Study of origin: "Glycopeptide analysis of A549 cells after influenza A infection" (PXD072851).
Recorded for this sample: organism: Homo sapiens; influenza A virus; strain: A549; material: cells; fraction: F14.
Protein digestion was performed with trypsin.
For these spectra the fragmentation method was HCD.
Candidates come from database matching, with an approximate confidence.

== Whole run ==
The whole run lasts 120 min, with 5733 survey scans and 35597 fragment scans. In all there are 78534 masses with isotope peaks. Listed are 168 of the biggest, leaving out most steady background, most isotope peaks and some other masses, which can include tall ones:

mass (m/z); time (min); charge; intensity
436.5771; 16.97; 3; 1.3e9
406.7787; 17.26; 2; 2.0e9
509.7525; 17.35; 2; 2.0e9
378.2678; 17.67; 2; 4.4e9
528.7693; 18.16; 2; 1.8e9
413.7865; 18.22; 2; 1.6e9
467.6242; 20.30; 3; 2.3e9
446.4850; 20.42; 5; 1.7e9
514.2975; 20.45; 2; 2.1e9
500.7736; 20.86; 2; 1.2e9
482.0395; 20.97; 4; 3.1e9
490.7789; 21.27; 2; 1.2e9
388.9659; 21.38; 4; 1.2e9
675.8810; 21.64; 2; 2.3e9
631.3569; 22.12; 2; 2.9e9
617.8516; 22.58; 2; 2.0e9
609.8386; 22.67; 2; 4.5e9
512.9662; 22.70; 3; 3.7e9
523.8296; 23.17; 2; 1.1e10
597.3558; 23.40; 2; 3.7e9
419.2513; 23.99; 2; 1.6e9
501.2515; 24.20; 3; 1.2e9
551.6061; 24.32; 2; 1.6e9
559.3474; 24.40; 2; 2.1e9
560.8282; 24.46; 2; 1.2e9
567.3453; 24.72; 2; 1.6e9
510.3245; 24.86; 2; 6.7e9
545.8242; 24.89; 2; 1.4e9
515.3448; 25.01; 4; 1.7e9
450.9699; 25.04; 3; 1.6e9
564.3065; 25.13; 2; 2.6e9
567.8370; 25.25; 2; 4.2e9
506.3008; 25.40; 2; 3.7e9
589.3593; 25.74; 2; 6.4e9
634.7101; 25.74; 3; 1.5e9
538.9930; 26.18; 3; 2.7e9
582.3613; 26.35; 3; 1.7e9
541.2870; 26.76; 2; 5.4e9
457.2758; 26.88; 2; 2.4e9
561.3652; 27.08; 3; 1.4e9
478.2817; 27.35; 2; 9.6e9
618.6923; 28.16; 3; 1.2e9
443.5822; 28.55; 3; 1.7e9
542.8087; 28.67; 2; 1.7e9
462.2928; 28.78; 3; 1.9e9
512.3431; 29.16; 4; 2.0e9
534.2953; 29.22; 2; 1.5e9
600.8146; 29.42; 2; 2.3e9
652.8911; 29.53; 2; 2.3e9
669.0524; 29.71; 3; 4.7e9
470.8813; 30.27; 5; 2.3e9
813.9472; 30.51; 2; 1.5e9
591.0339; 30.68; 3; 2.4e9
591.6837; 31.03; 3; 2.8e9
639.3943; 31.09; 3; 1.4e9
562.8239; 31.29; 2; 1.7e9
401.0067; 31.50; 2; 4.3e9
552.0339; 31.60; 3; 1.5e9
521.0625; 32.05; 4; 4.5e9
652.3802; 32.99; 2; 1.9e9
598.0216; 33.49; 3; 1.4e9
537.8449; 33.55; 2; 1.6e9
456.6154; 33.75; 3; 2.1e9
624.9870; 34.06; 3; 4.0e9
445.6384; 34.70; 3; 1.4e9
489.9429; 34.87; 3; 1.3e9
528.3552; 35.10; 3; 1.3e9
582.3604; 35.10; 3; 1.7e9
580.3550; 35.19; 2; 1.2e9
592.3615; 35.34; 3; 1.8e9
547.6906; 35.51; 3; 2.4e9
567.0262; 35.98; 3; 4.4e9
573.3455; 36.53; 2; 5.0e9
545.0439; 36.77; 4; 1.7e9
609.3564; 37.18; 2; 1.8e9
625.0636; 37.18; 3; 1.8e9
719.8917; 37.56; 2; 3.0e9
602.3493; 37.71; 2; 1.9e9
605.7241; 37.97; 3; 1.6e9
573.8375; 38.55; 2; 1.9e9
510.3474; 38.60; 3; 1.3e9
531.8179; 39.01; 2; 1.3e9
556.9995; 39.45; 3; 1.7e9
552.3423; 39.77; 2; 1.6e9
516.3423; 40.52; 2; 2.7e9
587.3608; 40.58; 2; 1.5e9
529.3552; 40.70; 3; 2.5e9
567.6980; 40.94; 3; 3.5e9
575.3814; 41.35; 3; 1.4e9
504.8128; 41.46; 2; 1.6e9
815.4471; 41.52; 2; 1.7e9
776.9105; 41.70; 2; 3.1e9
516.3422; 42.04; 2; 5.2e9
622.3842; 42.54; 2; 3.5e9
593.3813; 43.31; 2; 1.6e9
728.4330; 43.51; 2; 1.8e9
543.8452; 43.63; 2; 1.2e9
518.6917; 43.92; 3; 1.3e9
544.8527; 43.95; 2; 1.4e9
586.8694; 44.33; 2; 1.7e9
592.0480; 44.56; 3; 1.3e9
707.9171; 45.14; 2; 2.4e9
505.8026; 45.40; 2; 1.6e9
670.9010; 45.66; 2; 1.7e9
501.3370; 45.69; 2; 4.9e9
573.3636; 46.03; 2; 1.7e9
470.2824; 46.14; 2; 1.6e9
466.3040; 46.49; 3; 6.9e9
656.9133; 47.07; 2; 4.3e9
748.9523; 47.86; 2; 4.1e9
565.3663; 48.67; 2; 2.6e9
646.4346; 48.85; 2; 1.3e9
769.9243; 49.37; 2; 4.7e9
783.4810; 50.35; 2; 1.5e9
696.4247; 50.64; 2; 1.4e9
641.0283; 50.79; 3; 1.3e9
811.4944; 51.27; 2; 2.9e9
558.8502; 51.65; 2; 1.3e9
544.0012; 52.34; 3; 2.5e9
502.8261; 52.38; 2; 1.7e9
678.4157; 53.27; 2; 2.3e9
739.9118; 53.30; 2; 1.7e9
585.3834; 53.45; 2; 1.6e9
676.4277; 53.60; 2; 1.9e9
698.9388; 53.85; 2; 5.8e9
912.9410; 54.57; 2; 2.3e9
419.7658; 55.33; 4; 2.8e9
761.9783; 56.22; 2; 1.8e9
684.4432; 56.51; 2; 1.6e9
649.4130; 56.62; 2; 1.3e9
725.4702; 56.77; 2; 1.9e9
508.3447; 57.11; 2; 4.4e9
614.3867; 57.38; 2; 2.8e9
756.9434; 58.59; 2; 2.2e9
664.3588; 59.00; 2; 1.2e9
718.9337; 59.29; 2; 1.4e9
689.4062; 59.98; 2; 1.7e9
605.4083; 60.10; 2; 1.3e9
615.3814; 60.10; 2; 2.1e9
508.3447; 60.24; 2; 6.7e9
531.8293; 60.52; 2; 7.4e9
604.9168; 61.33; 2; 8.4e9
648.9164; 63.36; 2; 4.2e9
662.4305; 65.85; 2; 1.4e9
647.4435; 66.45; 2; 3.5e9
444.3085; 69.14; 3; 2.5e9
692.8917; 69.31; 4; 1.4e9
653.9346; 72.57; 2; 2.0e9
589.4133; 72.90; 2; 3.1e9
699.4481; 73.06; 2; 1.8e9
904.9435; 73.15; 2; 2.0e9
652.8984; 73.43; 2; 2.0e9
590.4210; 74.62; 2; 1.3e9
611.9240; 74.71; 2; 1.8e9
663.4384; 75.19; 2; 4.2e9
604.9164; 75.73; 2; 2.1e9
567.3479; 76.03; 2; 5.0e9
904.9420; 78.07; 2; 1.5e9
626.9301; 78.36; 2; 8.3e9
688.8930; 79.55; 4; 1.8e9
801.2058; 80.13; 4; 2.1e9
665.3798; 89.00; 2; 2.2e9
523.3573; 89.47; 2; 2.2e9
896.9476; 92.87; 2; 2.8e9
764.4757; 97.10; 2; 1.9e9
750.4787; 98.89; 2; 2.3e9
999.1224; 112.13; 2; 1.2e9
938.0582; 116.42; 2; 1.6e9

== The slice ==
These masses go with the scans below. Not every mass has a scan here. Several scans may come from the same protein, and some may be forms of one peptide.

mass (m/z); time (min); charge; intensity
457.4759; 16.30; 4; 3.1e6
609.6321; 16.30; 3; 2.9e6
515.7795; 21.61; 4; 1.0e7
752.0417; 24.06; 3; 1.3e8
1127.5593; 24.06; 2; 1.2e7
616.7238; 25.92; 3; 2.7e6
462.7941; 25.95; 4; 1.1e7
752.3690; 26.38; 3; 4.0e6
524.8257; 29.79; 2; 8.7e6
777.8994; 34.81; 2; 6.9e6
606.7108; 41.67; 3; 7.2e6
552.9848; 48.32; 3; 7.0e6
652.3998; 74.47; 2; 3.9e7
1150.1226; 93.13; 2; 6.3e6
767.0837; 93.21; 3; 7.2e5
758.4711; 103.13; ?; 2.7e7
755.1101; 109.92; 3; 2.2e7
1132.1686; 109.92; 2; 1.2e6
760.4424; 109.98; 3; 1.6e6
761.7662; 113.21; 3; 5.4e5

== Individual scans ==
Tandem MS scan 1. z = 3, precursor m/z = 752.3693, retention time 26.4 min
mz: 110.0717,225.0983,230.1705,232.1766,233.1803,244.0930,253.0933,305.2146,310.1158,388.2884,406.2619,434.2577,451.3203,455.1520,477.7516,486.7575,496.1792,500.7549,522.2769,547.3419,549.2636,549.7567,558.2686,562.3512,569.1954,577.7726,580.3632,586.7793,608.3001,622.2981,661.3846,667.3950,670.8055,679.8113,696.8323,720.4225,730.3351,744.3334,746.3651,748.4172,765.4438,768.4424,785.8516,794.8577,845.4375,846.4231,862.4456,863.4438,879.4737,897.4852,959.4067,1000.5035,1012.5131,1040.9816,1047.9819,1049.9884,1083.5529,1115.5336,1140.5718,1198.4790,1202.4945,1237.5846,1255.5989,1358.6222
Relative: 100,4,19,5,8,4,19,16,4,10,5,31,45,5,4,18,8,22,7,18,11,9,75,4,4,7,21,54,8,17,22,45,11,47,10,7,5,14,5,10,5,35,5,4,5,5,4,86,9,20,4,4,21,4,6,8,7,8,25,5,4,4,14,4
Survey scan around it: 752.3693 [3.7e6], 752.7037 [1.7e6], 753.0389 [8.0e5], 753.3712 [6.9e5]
Matched peaks:
  110.0717 imm. H
  225.0983 int. N(+0.98)H-CO
  244.0930 int. DGA
  253.0933 int. N(+0.98)H
  305.2146 whole tag
  310.1158 int. HDG
  406.2619 a1+
  434.2577 b1+
  451.3203 y1+
  455.1520 int. SN(+0.98)HD
  500.7549 b6++
  547.3419 b2+
  549.2636 b7-H2O++
  549.7567 b7-NH3++
  558.2686 b7++
  562.3512 y2-H2O+
  577.7726 b8-H2O++
  580.3632 y2+
  586.7793 b8++
  622.2981 b9++
  661.3846 b3+
  667.3950 y3+
  670.8055 b10-H2O++
  679.8113 b10++
  696.8323 y10++
  720.4225 a4+
  744.3334 b11++
  746.3651 p-H2O+++
  748.4172 b4+
  768.4424 y4+
  785.8516 b12-H2O++
  794.8577 b12++
  845.4375 b5-H2O+
  846.4231 b5-NH3+
  863.4438 b5+
  879.4737 y5-H2O+
  897.4852 y5+
  1000.5035 b6+
  1012.5131 y6+
  1083.5529 y7+
  1115.5336 b7+
  1140.5718 y8+
  1237.5846 y9-H2O+
  1255.5989 y9+
  1358.6222 b10+
Peptide call: (+304.21)-ELNSN(+0.98)HDGADETSEK(+304.21) [99%]
From: Isoform 2 of Protein SET (SET, Q01105-2)

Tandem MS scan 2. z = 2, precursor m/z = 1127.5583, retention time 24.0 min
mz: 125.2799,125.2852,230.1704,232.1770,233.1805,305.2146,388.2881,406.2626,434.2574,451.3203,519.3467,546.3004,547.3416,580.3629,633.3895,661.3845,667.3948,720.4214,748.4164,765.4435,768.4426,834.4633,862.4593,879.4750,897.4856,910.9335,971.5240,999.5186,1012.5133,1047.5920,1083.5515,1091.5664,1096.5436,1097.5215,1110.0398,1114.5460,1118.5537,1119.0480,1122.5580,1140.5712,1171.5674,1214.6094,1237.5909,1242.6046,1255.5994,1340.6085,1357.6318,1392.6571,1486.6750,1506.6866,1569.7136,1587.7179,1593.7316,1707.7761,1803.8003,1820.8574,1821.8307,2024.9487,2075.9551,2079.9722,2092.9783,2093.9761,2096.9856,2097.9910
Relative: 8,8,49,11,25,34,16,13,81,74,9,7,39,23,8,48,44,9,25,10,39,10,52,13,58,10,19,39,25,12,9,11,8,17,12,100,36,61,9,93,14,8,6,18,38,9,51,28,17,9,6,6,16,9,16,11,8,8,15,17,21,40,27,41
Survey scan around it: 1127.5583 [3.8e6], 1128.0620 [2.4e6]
Against scan 1, the neutral mass is about 0.98 Da lighter. The peaks in common include that scan's y2+, y3+, y4+, y5+, y6+, y7+, y8+ and y9+. Moved by the same mass: scan 1's b5+ to 862.4593, b6+ to 999.5186, b7+ to 1114.5460, b10+ to 1357.6318.
Matched peaks:
  305.2146 whole tag
  406.2626 a1+
  434.2574 b1+
  451.3203 y1+
  519.3467 a2+
  547.3416 b2+
  580.3629 y2+
  633.3895 a3+
  661.3845 b3+
  667.3948 y3+
  720.4214 a4+
  748.4164 b4+
  768.4426 y4+
  834.4633 a5+
  862.4593 b5+
  879.4750 y5-H2O+
  897.4856 y5+
  910.9335 y14++
  971.5240 a6+
  999.5186 b6+
  1012.5133 y6+
  1083.5515 y7+
  1096.5436 b7-H2O+
  1097.5215 b7-NH3+
  1114.5460 b7+
  1118.5537 p-H2O++
  1119.0480 p-NH3++
  1122.5580 y8-H2O+
  1140.5712 y8+
  1171.5674 b8+
  1214.6094 a9+
  1237.5909 y9-H2O+
  1242.6046 b9+
  1255.5994 y9+
  1340.6085 b10-NH3+
  1357.6318 b10+
  1392.6571 y10+
  1486.6750 b11+
  1569.7136 b12-H2O+
  1587.7179 b12+
  1593.7316 y12+
  1707.7761 y13+
  1803.8003 b14+
  1820.8574 y14+
Peptide call: (+304.21)-ELNSNHDGADETSEK(+304.21) [99%]
From: Isoform 2 of Protein SET (SET, Q01105-2)

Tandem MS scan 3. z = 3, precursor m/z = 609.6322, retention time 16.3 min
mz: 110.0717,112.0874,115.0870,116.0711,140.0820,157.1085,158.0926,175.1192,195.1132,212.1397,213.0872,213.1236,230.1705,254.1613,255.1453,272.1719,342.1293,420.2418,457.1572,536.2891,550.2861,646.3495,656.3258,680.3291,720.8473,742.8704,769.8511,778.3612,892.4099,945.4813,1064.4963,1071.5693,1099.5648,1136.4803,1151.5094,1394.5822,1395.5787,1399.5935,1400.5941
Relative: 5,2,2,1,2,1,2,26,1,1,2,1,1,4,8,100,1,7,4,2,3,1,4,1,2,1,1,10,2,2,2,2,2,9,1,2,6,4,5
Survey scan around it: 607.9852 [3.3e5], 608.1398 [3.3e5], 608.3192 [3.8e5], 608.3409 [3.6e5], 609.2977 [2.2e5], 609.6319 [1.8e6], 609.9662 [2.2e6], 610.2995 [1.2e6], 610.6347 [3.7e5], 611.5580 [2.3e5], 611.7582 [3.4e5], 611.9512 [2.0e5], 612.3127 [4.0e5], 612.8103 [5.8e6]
Matched peaks:
  110.0717 imm. H
  112.0874 imm. R-NH3
  157.1085 y1-H2O+
  158.0926 y1-NH3+
  175.1192 y1+
  213.0872 int. PD
  254.1613 y2-H2O+
  255.1453 y2-NH3+
  272.1719 y2+
  342.1293 int. PDE
  420.2418 b1+
  457.1572 int. PDED
  550.2861 b7++
  646.3495 b3-NH3+
  656.3258 b9++
  720.8473 b10++
  769.8511 b11-NH3++
  778.3612 b11++
  945.4813 b6-NH3+
  1071.5693 a7+
  1099.5648 b7+
Peptide call: (+304.21)-DSRPMAHPDEDPR [99%]
From: BRISC complex subunit Abraxas 2 (ABRAXAS2, Q15018)

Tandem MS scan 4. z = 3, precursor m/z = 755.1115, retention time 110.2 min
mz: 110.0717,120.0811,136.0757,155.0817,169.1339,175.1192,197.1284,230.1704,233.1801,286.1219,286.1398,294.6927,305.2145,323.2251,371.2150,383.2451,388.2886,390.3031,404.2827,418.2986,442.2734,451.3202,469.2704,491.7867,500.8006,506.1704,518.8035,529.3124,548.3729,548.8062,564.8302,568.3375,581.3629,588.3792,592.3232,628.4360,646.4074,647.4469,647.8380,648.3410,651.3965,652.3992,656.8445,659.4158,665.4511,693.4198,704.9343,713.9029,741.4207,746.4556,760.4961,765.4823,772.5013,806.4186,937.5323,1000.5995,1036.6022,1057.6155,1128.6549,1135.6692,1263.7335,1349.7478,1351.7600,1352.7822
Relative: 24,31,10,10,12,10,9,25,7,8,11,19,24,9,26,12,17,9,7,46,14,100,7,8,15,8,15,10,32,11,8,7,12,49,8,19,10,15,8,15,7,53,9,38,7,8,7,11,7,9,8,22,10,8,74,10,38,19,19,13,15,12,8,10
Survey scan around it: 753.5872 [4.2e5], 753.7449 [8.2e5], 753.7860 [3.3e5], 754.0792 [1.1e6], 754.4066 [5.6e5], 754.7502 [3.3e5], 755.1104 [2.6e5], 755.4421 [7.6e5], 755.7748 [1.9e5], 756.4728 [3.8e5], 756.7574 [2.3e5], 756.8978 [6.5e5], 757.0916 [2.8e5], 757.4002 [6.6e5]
Matched peaks:
  110.0717 imm. H
  136.0757 imm. Y
  155.0817 int. GP
  286.1219 int. GPM
  286.1398 int. IGD
  294.6927 y2++
  305.2145 whole tag
  390.3031 a1+
  418.2986 b1+
  451.3202 y1+
  500.8006 y6++
  529.3124 y7++
  564.8302 y8++
  581.3629 b2+
  588.3792 y2+
  652.3992 b3+
  659.4158 y3+
  765.4823 b4+
  772.5013 y4+
  937.5323 b6+
  1000.5995 y6+
  1036.6022 b7+
  1057.6155 y7+
  1128.6549 y8+
  1135.6692 b8+
  1263.7335 b10+
Peptide call: (+304.21)-IYAIGDVVAGPMLAHK(+304.21) [99%]
From: Dihydrolipoyl dehydrogenase, mitochondrial (DLD, P09622)

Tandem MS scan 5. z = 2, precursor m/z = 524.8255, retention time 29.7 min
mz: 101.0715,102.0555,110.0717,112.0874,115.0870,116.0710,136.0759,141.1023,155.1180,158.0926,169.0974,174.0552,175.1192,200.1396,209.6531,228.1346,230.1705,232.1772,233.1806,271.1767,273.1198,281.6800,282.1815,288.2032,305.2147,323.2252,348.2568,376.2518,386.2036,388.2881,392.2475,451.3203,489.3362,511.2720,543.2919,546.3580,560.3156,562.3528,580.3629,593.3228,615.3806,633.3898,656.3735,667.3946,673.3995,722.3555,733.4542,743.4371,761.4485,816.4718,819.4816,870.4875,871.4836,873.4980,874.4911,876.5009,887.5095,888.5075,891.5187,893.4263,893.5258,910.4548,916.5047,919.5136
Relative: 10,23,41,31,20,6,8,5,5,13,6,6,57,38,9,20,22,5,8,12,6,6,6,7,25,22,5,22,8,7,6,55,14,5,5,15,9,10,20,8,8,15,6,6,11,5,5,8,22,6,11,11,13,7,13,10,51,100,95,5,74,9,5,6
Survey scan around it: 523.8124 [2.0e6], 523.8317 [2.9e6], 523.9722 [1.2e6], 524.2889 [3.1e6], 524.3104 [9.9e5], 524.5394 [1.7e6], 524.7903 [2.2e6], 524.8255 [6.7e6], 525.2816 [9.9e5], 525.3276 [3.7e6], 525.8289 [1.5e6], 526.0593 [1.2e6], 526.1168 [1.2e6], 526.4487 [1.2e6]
Matched peaks:
  101.0715 imm. Q
  112.0874 imm. R-NH3
  158.0926 y1-NH3+
  175.1192 y1+
  271.1767 y2-NH3+
  273.1198 int. GSQ
  288.2032 y2+
  305.2147 whole tag
  348.2568 a1+
  376.2518 b1+
  386.2036 int. IGSQ
  489.3362 b2+
  543.2919 y5-NH3+
  546.3580 b3+
  560.3156 y5+
  615.3806 b4-H2O+
  633.3898 b4+
  656.3735 y6-NH3+
  673.3995 y6+
  733.4542 a5+
  743.4371 b5-H2O+
  761.4485 b5+
Peptide call: (+304.21)-AIGSQIR [99%]
From: Coiled-coil domain-containing protein 22 (CCDC22, O60826)

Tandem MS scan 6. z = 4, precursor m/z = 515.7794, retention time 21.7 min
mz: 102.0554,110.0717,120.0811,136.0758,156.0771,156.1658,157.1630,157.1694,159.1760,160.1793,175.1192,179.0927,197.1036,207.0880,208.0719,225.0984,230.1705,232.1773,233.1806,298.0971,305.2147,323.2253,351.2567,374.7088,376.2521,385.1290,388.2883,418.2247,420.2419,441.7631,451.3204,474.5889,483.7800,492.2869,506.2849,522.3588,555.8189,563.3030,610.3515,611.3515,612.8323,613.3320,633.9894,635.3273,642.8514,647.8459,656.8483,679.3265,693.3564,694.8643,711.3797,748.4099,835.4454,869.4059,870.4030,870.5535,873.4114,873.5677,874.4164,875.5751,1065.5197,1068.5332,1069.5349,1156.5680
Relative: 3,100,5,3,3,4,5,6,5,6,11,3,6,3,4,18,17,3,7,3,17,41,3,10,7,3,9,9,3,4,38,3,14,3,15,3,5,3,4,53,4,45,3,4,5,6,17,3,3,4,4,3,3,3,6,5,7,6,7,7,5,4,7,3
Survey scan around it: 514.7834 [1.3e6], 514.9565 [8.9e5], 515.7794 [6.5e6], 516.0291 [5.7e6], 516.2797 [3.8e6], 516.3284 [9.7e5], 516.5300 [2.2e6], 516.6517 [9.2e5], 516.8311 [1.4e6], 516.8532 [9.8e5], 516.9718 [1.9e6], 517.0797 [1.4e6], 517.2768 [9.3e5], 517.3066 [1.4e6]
Matched peaks: nothing assigned
Peptide call: unidentified

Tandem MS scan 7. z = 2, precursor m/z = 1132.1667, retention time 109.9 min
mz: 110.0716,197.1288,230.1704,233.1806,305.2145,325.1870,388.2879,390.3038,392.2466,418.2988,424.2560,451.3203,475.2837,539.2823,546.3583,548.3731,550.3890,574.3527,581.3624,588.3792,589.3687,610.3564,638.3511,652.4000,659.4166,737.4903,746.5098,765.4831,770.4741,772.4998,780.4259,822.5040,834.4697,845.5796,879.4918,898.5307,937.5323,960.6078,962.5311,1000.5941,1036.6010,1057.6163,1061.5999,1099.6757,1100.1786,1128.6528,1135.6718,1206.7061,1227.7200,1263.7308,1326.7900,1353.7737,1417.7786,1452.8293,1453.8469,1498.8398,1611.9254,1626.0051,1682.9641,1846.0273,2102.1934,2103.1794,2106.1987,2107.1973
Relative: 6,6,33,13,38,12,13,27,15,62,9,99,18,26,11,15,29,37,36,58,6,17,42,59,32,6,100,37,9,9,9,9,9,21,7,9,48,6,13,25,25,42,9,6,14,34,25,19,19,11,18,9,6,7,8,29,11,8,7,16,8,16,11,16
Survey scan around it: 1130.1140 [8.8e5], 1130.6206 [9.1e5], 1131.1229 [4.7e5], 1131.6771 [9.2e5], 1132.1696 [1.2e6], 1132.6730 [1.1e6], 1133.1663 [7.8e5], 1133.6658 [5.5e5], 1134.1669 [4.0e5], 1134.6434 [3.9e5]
The same neutral mass as scan 4, at another charge and at about the same time. Recurring here: scan 4's b10+, y1+, y2+, y3+, y4+, y6+, y7+ and y8+.
Matched peaks:
  110.0716 imm. H
  305.2145 whole tag
  325.1870 int. VAGP
  390.3038 a1+
  418.2988 b1+
  451.3203 y1+
  581.3624 b2+
  588.3792 y2+
  652.4000 b3+
  659.4166 y3+
  737.4903 a4+
  765.4831 b4+
  772.4998 y4+
  822.5040 b5+
  937.5323 b6+
  1000.5941 y6+
  1036.6010 b7+
  1057.6163 y7+
  1128.6528 y8+
  1135.6718 b8+
  1206.7061 b9+
  1227.7200 y9+
  1263.7308 b10+
  1326.7900 y10+
  1498.8398 y12+
  1611.9254 y13+
  1682.9641 y14+
  1846.0273 y15+
Peptide call: (+304.21)-IYAIGDVVAGPMLAHK(+304.21) [99%]
From: Dihydrolipoyl dehydrogenase, mitochondrial (DLD, P09622)

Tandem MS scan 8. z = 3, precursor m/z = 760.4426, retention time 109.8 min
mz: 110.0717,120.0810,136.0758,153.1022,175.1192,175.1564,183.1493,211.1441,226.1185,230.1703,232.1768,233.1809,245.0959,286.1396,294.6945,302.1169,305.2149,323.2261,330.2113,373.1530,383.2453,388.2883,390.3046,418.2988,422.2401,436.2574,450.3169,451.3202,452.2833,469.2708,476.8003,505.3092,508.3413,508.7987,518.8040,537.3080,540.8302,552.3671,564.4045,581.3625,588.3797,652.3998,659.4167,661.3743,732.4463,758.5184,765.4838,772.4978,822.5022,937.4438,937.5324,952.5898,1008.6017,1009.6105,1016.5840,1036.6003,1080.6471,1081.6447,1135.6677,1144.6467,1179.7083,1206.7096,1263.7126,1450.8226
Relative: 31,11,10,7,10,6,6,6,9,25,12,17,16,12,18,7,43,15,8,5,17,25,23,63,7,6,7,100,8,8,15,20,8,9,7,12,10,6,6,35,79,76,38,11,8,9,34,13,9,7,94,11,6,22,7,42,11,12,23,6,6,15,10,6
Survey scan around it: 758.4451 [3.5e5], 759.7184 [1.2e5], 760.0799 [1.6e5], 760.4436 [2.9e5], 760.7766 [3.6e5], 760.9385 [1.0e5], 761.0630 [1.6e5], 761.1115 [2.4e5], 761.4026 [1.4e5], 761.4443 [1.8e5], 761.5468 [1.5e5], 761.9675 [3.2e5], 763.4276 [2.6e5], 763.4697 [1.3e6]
Compared with scan 7, the neutral mass is about 15.99 Da heavier. Shared peaks include that scan's b6+, b7+, b8+, b9+, y1+, y2+, y3+ and y4+. Shifted by that mass: scan 7's y6+ to 1016.5840, y8+ to 1144.6467.
Matched peaks:
  110.0717 imm. H
  136.0758 imm. Y
  226.1185 int. AGP
  245.0959 int. PM(+15.99)
  286.1396 int. IGD
  294.6945 y2++
  302.1169 int. GPM(+15.99)
  305.2149 whole tag
  330.2113 y3++
  373.1530 int. AGPM(+15.99)
  390.3046 a1+
  418.2988 b1+
  451.3202 y1+
  476.8003 y6-CH4SO++
  505.3092 y7-CH4SO++
  508.7987 y6++
  537.3080 y7++
  581.3625 b2+
  588.3797 y2+
  652.3998 b3+
  659.4167 y3+
  765.4838 b4+
  772.4978 y4+
  822.5022 b5+
  937.5324 b6+
  952.5898 y6-CH4SO+
  1008.6017 a7+
  1009.6105 y7-CH4SO+
  1016.5840 y6+
  1036.6003 b7+
  1080.6471 y8-CH4SO+
  1081.6447 y8-CH4SO+ isotope
  1135.6677 b8+
  1144.6467 y8+
  1206.7096 b9+
Peptide call: (+304.21)-IYAIGDVVAGPM(+15.99)LAHK(+304.21) [98%]
From: Dihydrolipoyl dehydrogenase, mitochondrial (DLD, P09622)

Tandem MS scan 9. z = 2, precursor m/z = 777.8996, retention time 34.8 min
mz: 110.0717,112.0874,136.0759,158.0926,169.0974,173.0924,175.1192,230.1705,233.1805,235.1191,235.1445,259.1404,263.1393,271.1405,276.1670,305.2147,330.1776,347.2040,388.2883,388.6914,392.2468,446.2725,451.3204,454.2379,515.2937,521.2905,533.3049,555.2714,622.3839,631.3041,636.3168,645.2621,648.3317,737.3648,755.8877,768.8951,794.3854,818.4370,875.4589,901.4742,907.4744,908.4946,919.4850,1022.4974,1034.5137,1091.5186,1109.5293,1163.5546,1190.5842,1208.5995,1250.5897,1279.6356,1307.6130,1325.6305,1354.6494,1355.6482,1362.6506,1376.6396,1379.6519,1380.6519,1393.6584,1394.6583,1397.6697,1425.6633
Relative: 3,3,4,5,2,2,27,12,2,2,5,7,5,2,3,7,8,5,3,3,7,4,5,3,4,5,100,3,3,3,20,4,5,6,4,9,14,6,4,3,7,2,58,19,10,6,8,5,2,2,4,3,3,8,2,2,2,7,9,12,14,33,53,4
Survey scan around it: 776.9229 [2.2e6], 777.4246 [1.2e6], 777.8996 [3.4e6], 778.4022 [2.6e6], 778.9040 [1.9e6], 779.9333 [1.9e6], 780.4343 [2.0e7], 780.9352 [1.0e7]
Matched peaks:
  112.0874 imm. R-NH3
  158.0926 y1-NH3+
  173.0924 int. AT
  175.1192 y1+
  259.1404 y2-NH3+
  276.1670 y2+
  305.2147 whole tag
  330.1776 y3-NH3+
  347.2040 y3+
  392.2468 b1+
  446.2725 y4+
  515.2937 y5-H2O+
  521.2905 b2+
  533.3049 y5+
  631.3041 y6-NH3+
  636.3168 b3+
  648.3317 y6+
  737.3648 b4+
  768.8951 p-H2O++
  794.3854 b5+
  818.4370 y8+
  901.4742 y9-H2O+
  907.4744 b6+
  919.4850 y9+
  1022.4974 b7+
  1034.5137 y10+
  1091.5186 b8-H2O+
  1109.5293 b8+
  1163.5546 y11+
  1190.5842 b9-H2O+
  1208.5995 b9+
  1279.6356 b10+
Peptide call: (+304.21)-SEDTGLDSVATR [99%]
From: Ubiquitin carboxyl-terminal hydrolase 19 (USP19, O94966)

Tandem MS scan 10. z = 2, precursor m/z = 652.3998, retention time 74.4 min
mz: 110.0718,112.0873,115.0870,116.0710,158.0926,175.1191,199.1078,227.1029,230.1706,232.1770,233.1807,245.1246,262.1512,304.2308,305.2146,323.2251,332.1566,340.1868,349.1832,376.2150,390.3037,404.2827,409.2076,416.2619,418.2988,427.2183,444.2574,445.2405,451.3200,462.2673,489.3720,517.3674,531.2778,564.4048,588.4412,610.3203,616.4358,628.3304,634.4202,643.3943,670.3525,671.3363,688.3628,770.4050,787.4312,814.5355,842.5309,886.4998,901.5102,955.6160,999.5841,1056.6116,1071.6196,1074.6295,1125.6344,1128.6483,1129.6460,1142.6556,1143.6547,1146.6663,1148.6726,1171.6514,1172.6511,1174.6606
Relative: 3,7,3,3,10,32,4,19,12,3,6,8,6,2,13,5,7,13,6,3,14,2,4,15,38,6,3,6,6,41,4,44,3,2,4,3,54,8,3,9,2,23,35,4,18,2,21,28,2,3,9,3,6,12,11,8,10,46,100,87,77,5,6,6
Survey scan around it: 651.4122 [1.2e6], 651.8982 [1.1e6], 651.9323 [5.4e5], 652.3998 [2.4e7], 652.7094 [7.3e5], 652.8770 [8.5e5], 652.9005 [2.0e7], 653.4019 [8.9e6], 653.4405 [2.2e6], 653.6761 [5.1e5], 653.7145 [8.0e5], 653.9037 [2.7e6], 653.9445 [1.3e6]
Matched peaks:
  112.0873 imm. R-NH3
  158.0926 y1-NH3+
  175.1191 y1+
  199.1078 int. PE-CO
  227.1029 int. PE
  245.1246 y2-NH3+
  262.1512 y2+
  305.2146 whole tag
  332.1566 y3-NH3+
  340.1868 int. PEL
  349.1832 y3+
  390.3037 a1+
  418.2988 b1+
  427.2183 int. PELS
  444.2574 y4-H2O+
  445.2405 y4-NH3+
  462.2673 y4+
  489.3720 a2+
  517.3674 b2+
  588.4412 a3+
  616.4358 b3+
  643.3943 p-H2O++
  670.3525 y6-H2O+
  671.3363 y6-NH3+
  688.3628 y6+
  770.4050 y7-NH3+
  787.4312 y7+
  814.5355 a5+
  842.5309 b5+
  886.4998 y8+
  955.6160 b6+
Peptide call: (+304.21)-LVVPELSSR [99%]
From: Coiled-coil domain-containing protein 22 (CCDC22, O60826)

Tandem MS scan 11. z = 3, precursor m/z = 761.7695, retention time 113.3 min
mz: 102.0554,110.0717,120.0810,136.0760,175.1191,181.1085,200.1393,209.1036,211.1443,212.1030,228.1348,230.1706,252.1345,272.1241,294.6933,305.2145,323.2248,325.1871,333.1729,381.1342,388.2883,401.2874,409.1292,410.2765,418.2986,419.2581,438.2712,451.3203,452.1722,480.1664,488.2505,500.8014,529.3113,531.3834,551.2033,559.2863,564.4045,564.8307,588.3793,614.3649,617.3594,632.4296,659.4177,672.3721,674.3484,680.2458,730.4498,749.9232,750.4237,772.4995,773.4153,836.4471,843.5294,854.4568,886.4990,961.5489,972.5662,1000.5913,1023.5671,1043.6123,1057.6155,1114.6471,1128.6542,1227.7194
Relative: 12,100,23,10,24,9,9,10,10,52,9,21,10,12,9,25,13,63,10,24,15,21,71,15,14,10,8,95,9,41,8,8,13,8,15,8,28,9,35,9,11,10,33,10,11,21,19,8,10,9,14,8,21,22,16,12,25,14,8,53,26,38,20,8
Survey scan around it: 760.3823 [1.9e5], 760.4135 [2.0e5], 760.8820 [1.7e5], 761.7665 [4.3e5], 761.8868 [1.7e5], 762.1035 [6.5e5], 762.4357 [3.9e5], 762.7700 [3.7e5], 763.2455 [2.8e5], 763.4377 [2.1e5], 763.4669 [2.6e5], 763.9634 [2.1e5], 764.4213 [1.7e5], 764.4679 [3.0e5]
Against scan 7, the neutral mass is about 19.97 Da heavier. Shared peaks include scan 7's y1+, y2+, y3+, y4+, y6+, y7+, y8+ and y9+. Moved by the same mass: that scan's b1+ to 438.2712 (b4+ here), b3+ to 672.3721 (b6+ here).
Matched peaks:
  110.0717 imm. H
  136.0760 imm. Y
  211.1443 b2+
  228.1348 int. VAG
  272.1241 int. GDV
  294.6933 y2++
  305.2145 whole tag
  325.1871 b3+
  410.2765 a4+
  438.2712 b4+
  451.3203 y1+
  488.2505 int. PNIY
  500.8014 y6++
  529.3113 y7++
  559.2863 int. PNIYA
  564.8307 y8++
  588.3793 y2+
  614.3649 y9++
  659.4177 y3+
  672.3721 b6+
  749.9232 y12++
  750.4237 y12++ isotope
  772.4995 y4+
  1000.5913 y6+
  1057.6155 y7+
  1128.6542 y8+
  1227.7194 y9+
Peptide call: IPNIYAIGDVVAGPMLAHK(+304.21) [99%]
From: Dihydrolipoyl dehydrogenase, mitochondrial (DLD, P09622)

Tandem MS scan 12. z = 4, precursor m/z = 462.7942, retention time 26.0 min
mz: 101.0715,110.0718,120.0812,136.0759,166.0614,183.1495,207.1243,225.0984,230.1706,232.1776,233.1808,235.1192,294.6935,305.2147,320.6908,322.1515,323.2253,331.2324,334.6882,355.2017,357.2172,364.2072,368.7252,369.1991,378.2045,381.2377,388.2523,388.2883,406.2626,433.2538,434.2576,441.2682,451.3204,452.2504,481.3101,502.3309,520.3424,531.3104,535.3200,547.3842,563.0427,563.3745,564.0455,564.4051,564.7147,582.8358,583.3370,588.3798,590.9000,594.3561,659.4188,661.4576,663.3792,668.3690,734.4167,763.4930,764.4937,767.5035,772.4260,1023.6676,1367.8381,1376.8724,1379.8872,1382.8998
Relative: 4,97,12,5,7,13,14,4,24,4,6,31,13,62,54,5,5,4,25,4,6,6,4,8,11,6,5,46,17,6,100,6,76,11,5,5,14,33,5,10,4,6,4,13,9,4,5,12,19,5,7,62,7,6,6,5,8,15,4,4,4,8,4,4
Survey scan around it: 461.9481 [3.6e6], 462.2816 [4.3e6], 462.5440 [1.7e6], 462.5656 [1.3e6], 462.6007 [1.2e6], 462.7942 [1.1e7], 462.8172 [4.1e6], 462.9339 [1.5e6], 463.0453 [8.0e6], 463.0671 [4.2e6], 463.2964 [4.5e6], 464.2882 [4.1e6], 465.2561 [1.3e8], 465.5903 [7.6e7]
Matched peaks:
  110.0718 imm. H
  207.1243 int. PH-CO
  225.0984 int. HS
  235.1192 int. PH
  305.2147 whole tag
  322.1515 int. PHS
  331.2324 y3++
  334.6882 b3++
  369.1991 b4-H2O++
  378.2045 b4++
  406.2626 a1+
  434.2576 b1+
  451.3204 y1+
  502.3309 int. SK(+304.21)-H2O
  520.3424 int. SK(+304.21)
  531.3104 b2+
  547.3842 y4++
  564.4051 y2+
  590.9000 y5++
  594.3561 b5++
  661.4576 y3+
  668.3690 b3+
Peptide call: (+304.21)-EPHSK(+304.21)PIK(+304.21) [99%]
From: Ubiquitin carboxyl-terminal hydrolase 19 (USP19, O94966)

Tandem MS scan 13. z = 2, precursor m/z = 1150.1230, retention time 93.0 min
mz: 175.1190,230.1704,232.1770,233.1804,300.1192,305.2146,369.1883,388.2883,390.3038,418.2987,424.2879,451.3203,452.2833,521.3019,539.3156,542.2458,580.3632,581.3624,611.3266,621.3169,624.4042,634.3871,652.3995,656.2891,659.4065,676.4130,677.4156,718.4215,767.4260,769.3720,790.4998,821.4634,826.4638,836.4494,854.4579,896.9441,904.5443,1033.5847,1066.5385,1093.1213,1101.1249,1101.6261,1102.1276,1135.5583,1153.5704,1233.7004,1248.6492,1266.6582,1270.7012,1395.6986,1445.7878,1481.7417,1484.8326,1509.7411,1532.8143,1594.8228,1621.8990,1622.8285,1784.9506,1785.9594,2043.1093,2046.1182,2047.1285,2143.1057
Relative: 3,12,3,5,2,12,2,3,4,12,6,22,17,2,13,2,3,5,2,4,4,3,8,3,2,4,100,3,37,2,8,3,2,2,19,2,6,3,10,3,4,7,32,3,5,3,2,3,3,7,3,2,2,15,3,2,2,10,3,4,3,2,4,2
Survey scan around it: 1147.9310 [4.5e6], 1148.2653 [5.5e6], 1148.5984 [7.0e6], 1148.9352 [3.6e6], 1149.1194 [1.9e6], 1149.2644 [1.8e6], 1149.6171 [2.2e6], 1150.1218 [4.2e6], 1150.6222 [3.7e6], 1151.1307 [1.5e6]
Matched peaks:
  300.1192 int. DSP
  305.2146 whole tag
  424.2879 a1+
  451.3203 y1+
  452.2833 b1+
  521.3019 b2-H2O+
  539.3156 b2+
  542.2458 int. PDSLE
  580.3632 y2+
  624.4042 a3+
  634.3871 b3-H2O+
  652.3995 b3+
  656.2891 int. PDSLEN
  659.4065 y3-H2O+
  677.4156 y3+
  767.4260 b4+
  790.4998 y4+
  826.4638 a5+
  836.4494 b5-H2O+
  854.4579 b5+
  904.5443 y5+
  1033.5847 y6+
  1066.5385 b7+
  1135.5583 b8-H2O+
  1153.5704 b8+
  1233.7004 y8+
  1248.6492 b9-H2O+
  1266.6582 b9+
  1395.6986 b10+
  1445.7878 y10+
  1481.7417 a11+
  1509.7411 b11+
  1532.8143 y11+
  1594.8228 a12+
  1622.8285 b12+
Peptide call: (+304.21)-FSIDSPDSLENIPEK(+304.21) [99%]
From: Rho-related GTP-binding protein RhoC (RHOC, P08134) (or a close relative)

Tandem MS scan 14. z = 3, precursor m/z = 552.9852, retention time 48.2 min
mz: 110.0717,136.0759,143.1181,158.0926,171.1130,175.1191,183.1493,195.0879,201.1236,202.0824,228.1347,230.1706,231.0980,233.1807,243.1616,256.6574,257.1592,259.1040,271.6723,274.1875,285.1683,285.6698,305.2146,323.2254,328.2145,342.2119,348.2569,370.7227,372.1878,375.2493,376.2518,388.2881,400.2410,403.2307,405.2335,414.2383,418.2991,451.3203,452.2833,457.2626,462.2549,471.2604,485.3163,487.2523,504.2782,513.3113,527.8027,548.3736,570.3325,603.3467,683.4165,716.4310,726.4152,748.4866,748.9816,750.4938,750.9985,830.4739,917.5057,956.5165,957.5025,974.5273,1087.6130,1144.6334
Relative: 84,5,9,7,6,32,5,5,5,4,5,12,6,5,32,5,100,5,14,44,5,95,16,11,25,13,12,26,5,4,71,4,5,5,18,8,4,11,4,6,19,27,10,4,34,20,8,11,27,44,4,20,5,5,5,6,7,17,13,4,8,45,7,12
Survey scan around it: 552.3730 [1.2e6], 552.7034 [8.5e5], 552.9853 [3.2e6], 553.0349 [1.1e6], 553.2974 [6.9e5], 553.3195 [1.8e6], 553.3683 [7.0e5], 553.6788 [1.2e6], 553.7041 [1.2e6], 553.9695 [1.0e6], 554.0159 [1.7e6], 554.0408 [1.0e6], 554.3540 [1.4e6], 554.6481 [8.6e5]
Matched peaks:
  110.0717 imm. H
  143.1181 int. GL-CO
  158.0926 y1-NH3+
  171.1130 int. GL
  175.1191 y1+
  195.0879 int. HG
  201.1236 int. VT
  202.0824 int. SN
  228.1347 int. NL
  231.0980 int. TE
  257.1592 b2++
  259.1040 int. GSN
  274.1875 y2+
  285.6698 b3++
  305.2146 whole tag
  342.2119 b4++
  348.2569 a1+
  370.7227 b5++
  372.1878 int. LGSN
  376.2518 b1+
  403.2307 y3+
  405.2335 b6-H2O++
  414.2383 b6++
  462.2549 b7-H2O++
  471.2604 b7++
  485.3163 a2+
  487.2523 y4-NH3+
  504.2782 y4+
  513.3113 b2+
  527.8027 b8++
  570.3325 b3+
  603.3467 y5+
  683.4165 b4+
  716.4310 y6+
  830.4739 y7+
  917.5057 y8+
  956.5165 y9-H2O+
  957.5025 y9-NH3+
  974.5273 y9+
  1087.6130 y10+
  1144.6334 y11+
Peptide call: (+304.21)-AHGLGSNLVTEVR [99%]
From: Hepatocyte nuclear factor 1-beta (HNF1B, P35680)

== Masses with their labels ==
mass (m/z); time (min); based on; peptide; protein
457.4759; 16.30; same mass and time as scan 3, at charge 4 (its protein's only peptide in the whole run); (+304.21)-DSRPMAHPDEDPR; ABRAXAS2 (rests on one peptide)
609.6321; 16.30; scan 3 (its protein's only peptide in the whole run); (+304.21)-DSRPMAHPDEDPR; ABRAXAS2 (rests on one peptide)
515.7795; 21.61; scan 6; unknown; -
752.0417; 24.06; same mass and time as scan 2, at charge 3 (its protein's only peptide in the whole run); (+304.21)-ELNSNHDGADETSEK(+304.21); SET (rests on one peptide)
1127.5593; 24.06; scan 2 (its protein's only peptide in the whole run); (+304.21)-ELNSNHDGADETSEK(+304.21); SET (rests on one peptide)
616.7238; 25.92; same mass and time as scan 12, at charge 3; (+304.21)-EPHSK(+304.21)PIK(+304.21); USP19
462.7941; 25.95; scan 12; (+304.21)-EPHSK(+304.21)PIK(+304.21); USP19
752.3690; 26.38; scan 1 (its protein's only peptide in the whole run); (+304.21)-ELNSN(+0.98)HDGADETSEK(+304.21); SET (rests on one peptide)
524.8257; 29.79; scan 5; (+304.21)-AIGSQIR; CCDC22
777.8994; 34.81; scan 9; (+304.21)-SEDTGLDSVATR; USP19
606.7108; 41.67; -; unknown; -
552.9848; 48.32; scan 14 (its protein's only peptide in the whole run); (+304.21)-AHGLGSNLVTEVR; HNF1B (rests on one peptide)
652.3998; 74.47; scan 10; (+304.21)-LVVPELSSR; CCDC22
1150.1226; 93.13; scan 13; (+304.21)-FSIDSPDSLENIPEK(+304.21); RHOC (or a close relative)
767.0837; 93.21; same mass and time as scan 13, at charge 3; (+304.21)-FSIDSPDSLENIPEK(+304.21); RHOC (or a close relative)
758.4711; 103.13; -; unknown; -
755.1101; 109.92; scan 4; (+304.21)-IYAIGDVVAGPMLAHK(+304.21); DLD
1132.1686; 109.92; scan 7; (+304.21)-IYAIGDVVAGPMLAHK(+304.21); DLD
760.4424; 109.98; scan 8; (+304.21)-IYAIGDVVAGPM(+15.99)LAHK(+304.21); DLD
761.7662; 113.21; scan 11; IPNIYAIGDVVAGPMLAHK(+304.21); DLD

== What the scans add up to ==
- Scans 4, 7, 8 and 11: 2 peptides of Dihydrolipoyl dehydrogenase, mitochondrial (DLD, P09622). These scans cover residues 347-365 of its 509 residues.
- Scans 5 and 10: 2 peptides of Coiled-coil domain-containing protein 22 (CCDC22, O60826). These scans cover residues 129-135 and 169-177 of its 627 residues.
- Scans 9 and 12: 2 peptides of Ubiquitin carboxyl-terminal hydrolase 19 (USP19, O94966). These scans cover residues 434-445 and 691-698 of its 1318 residues.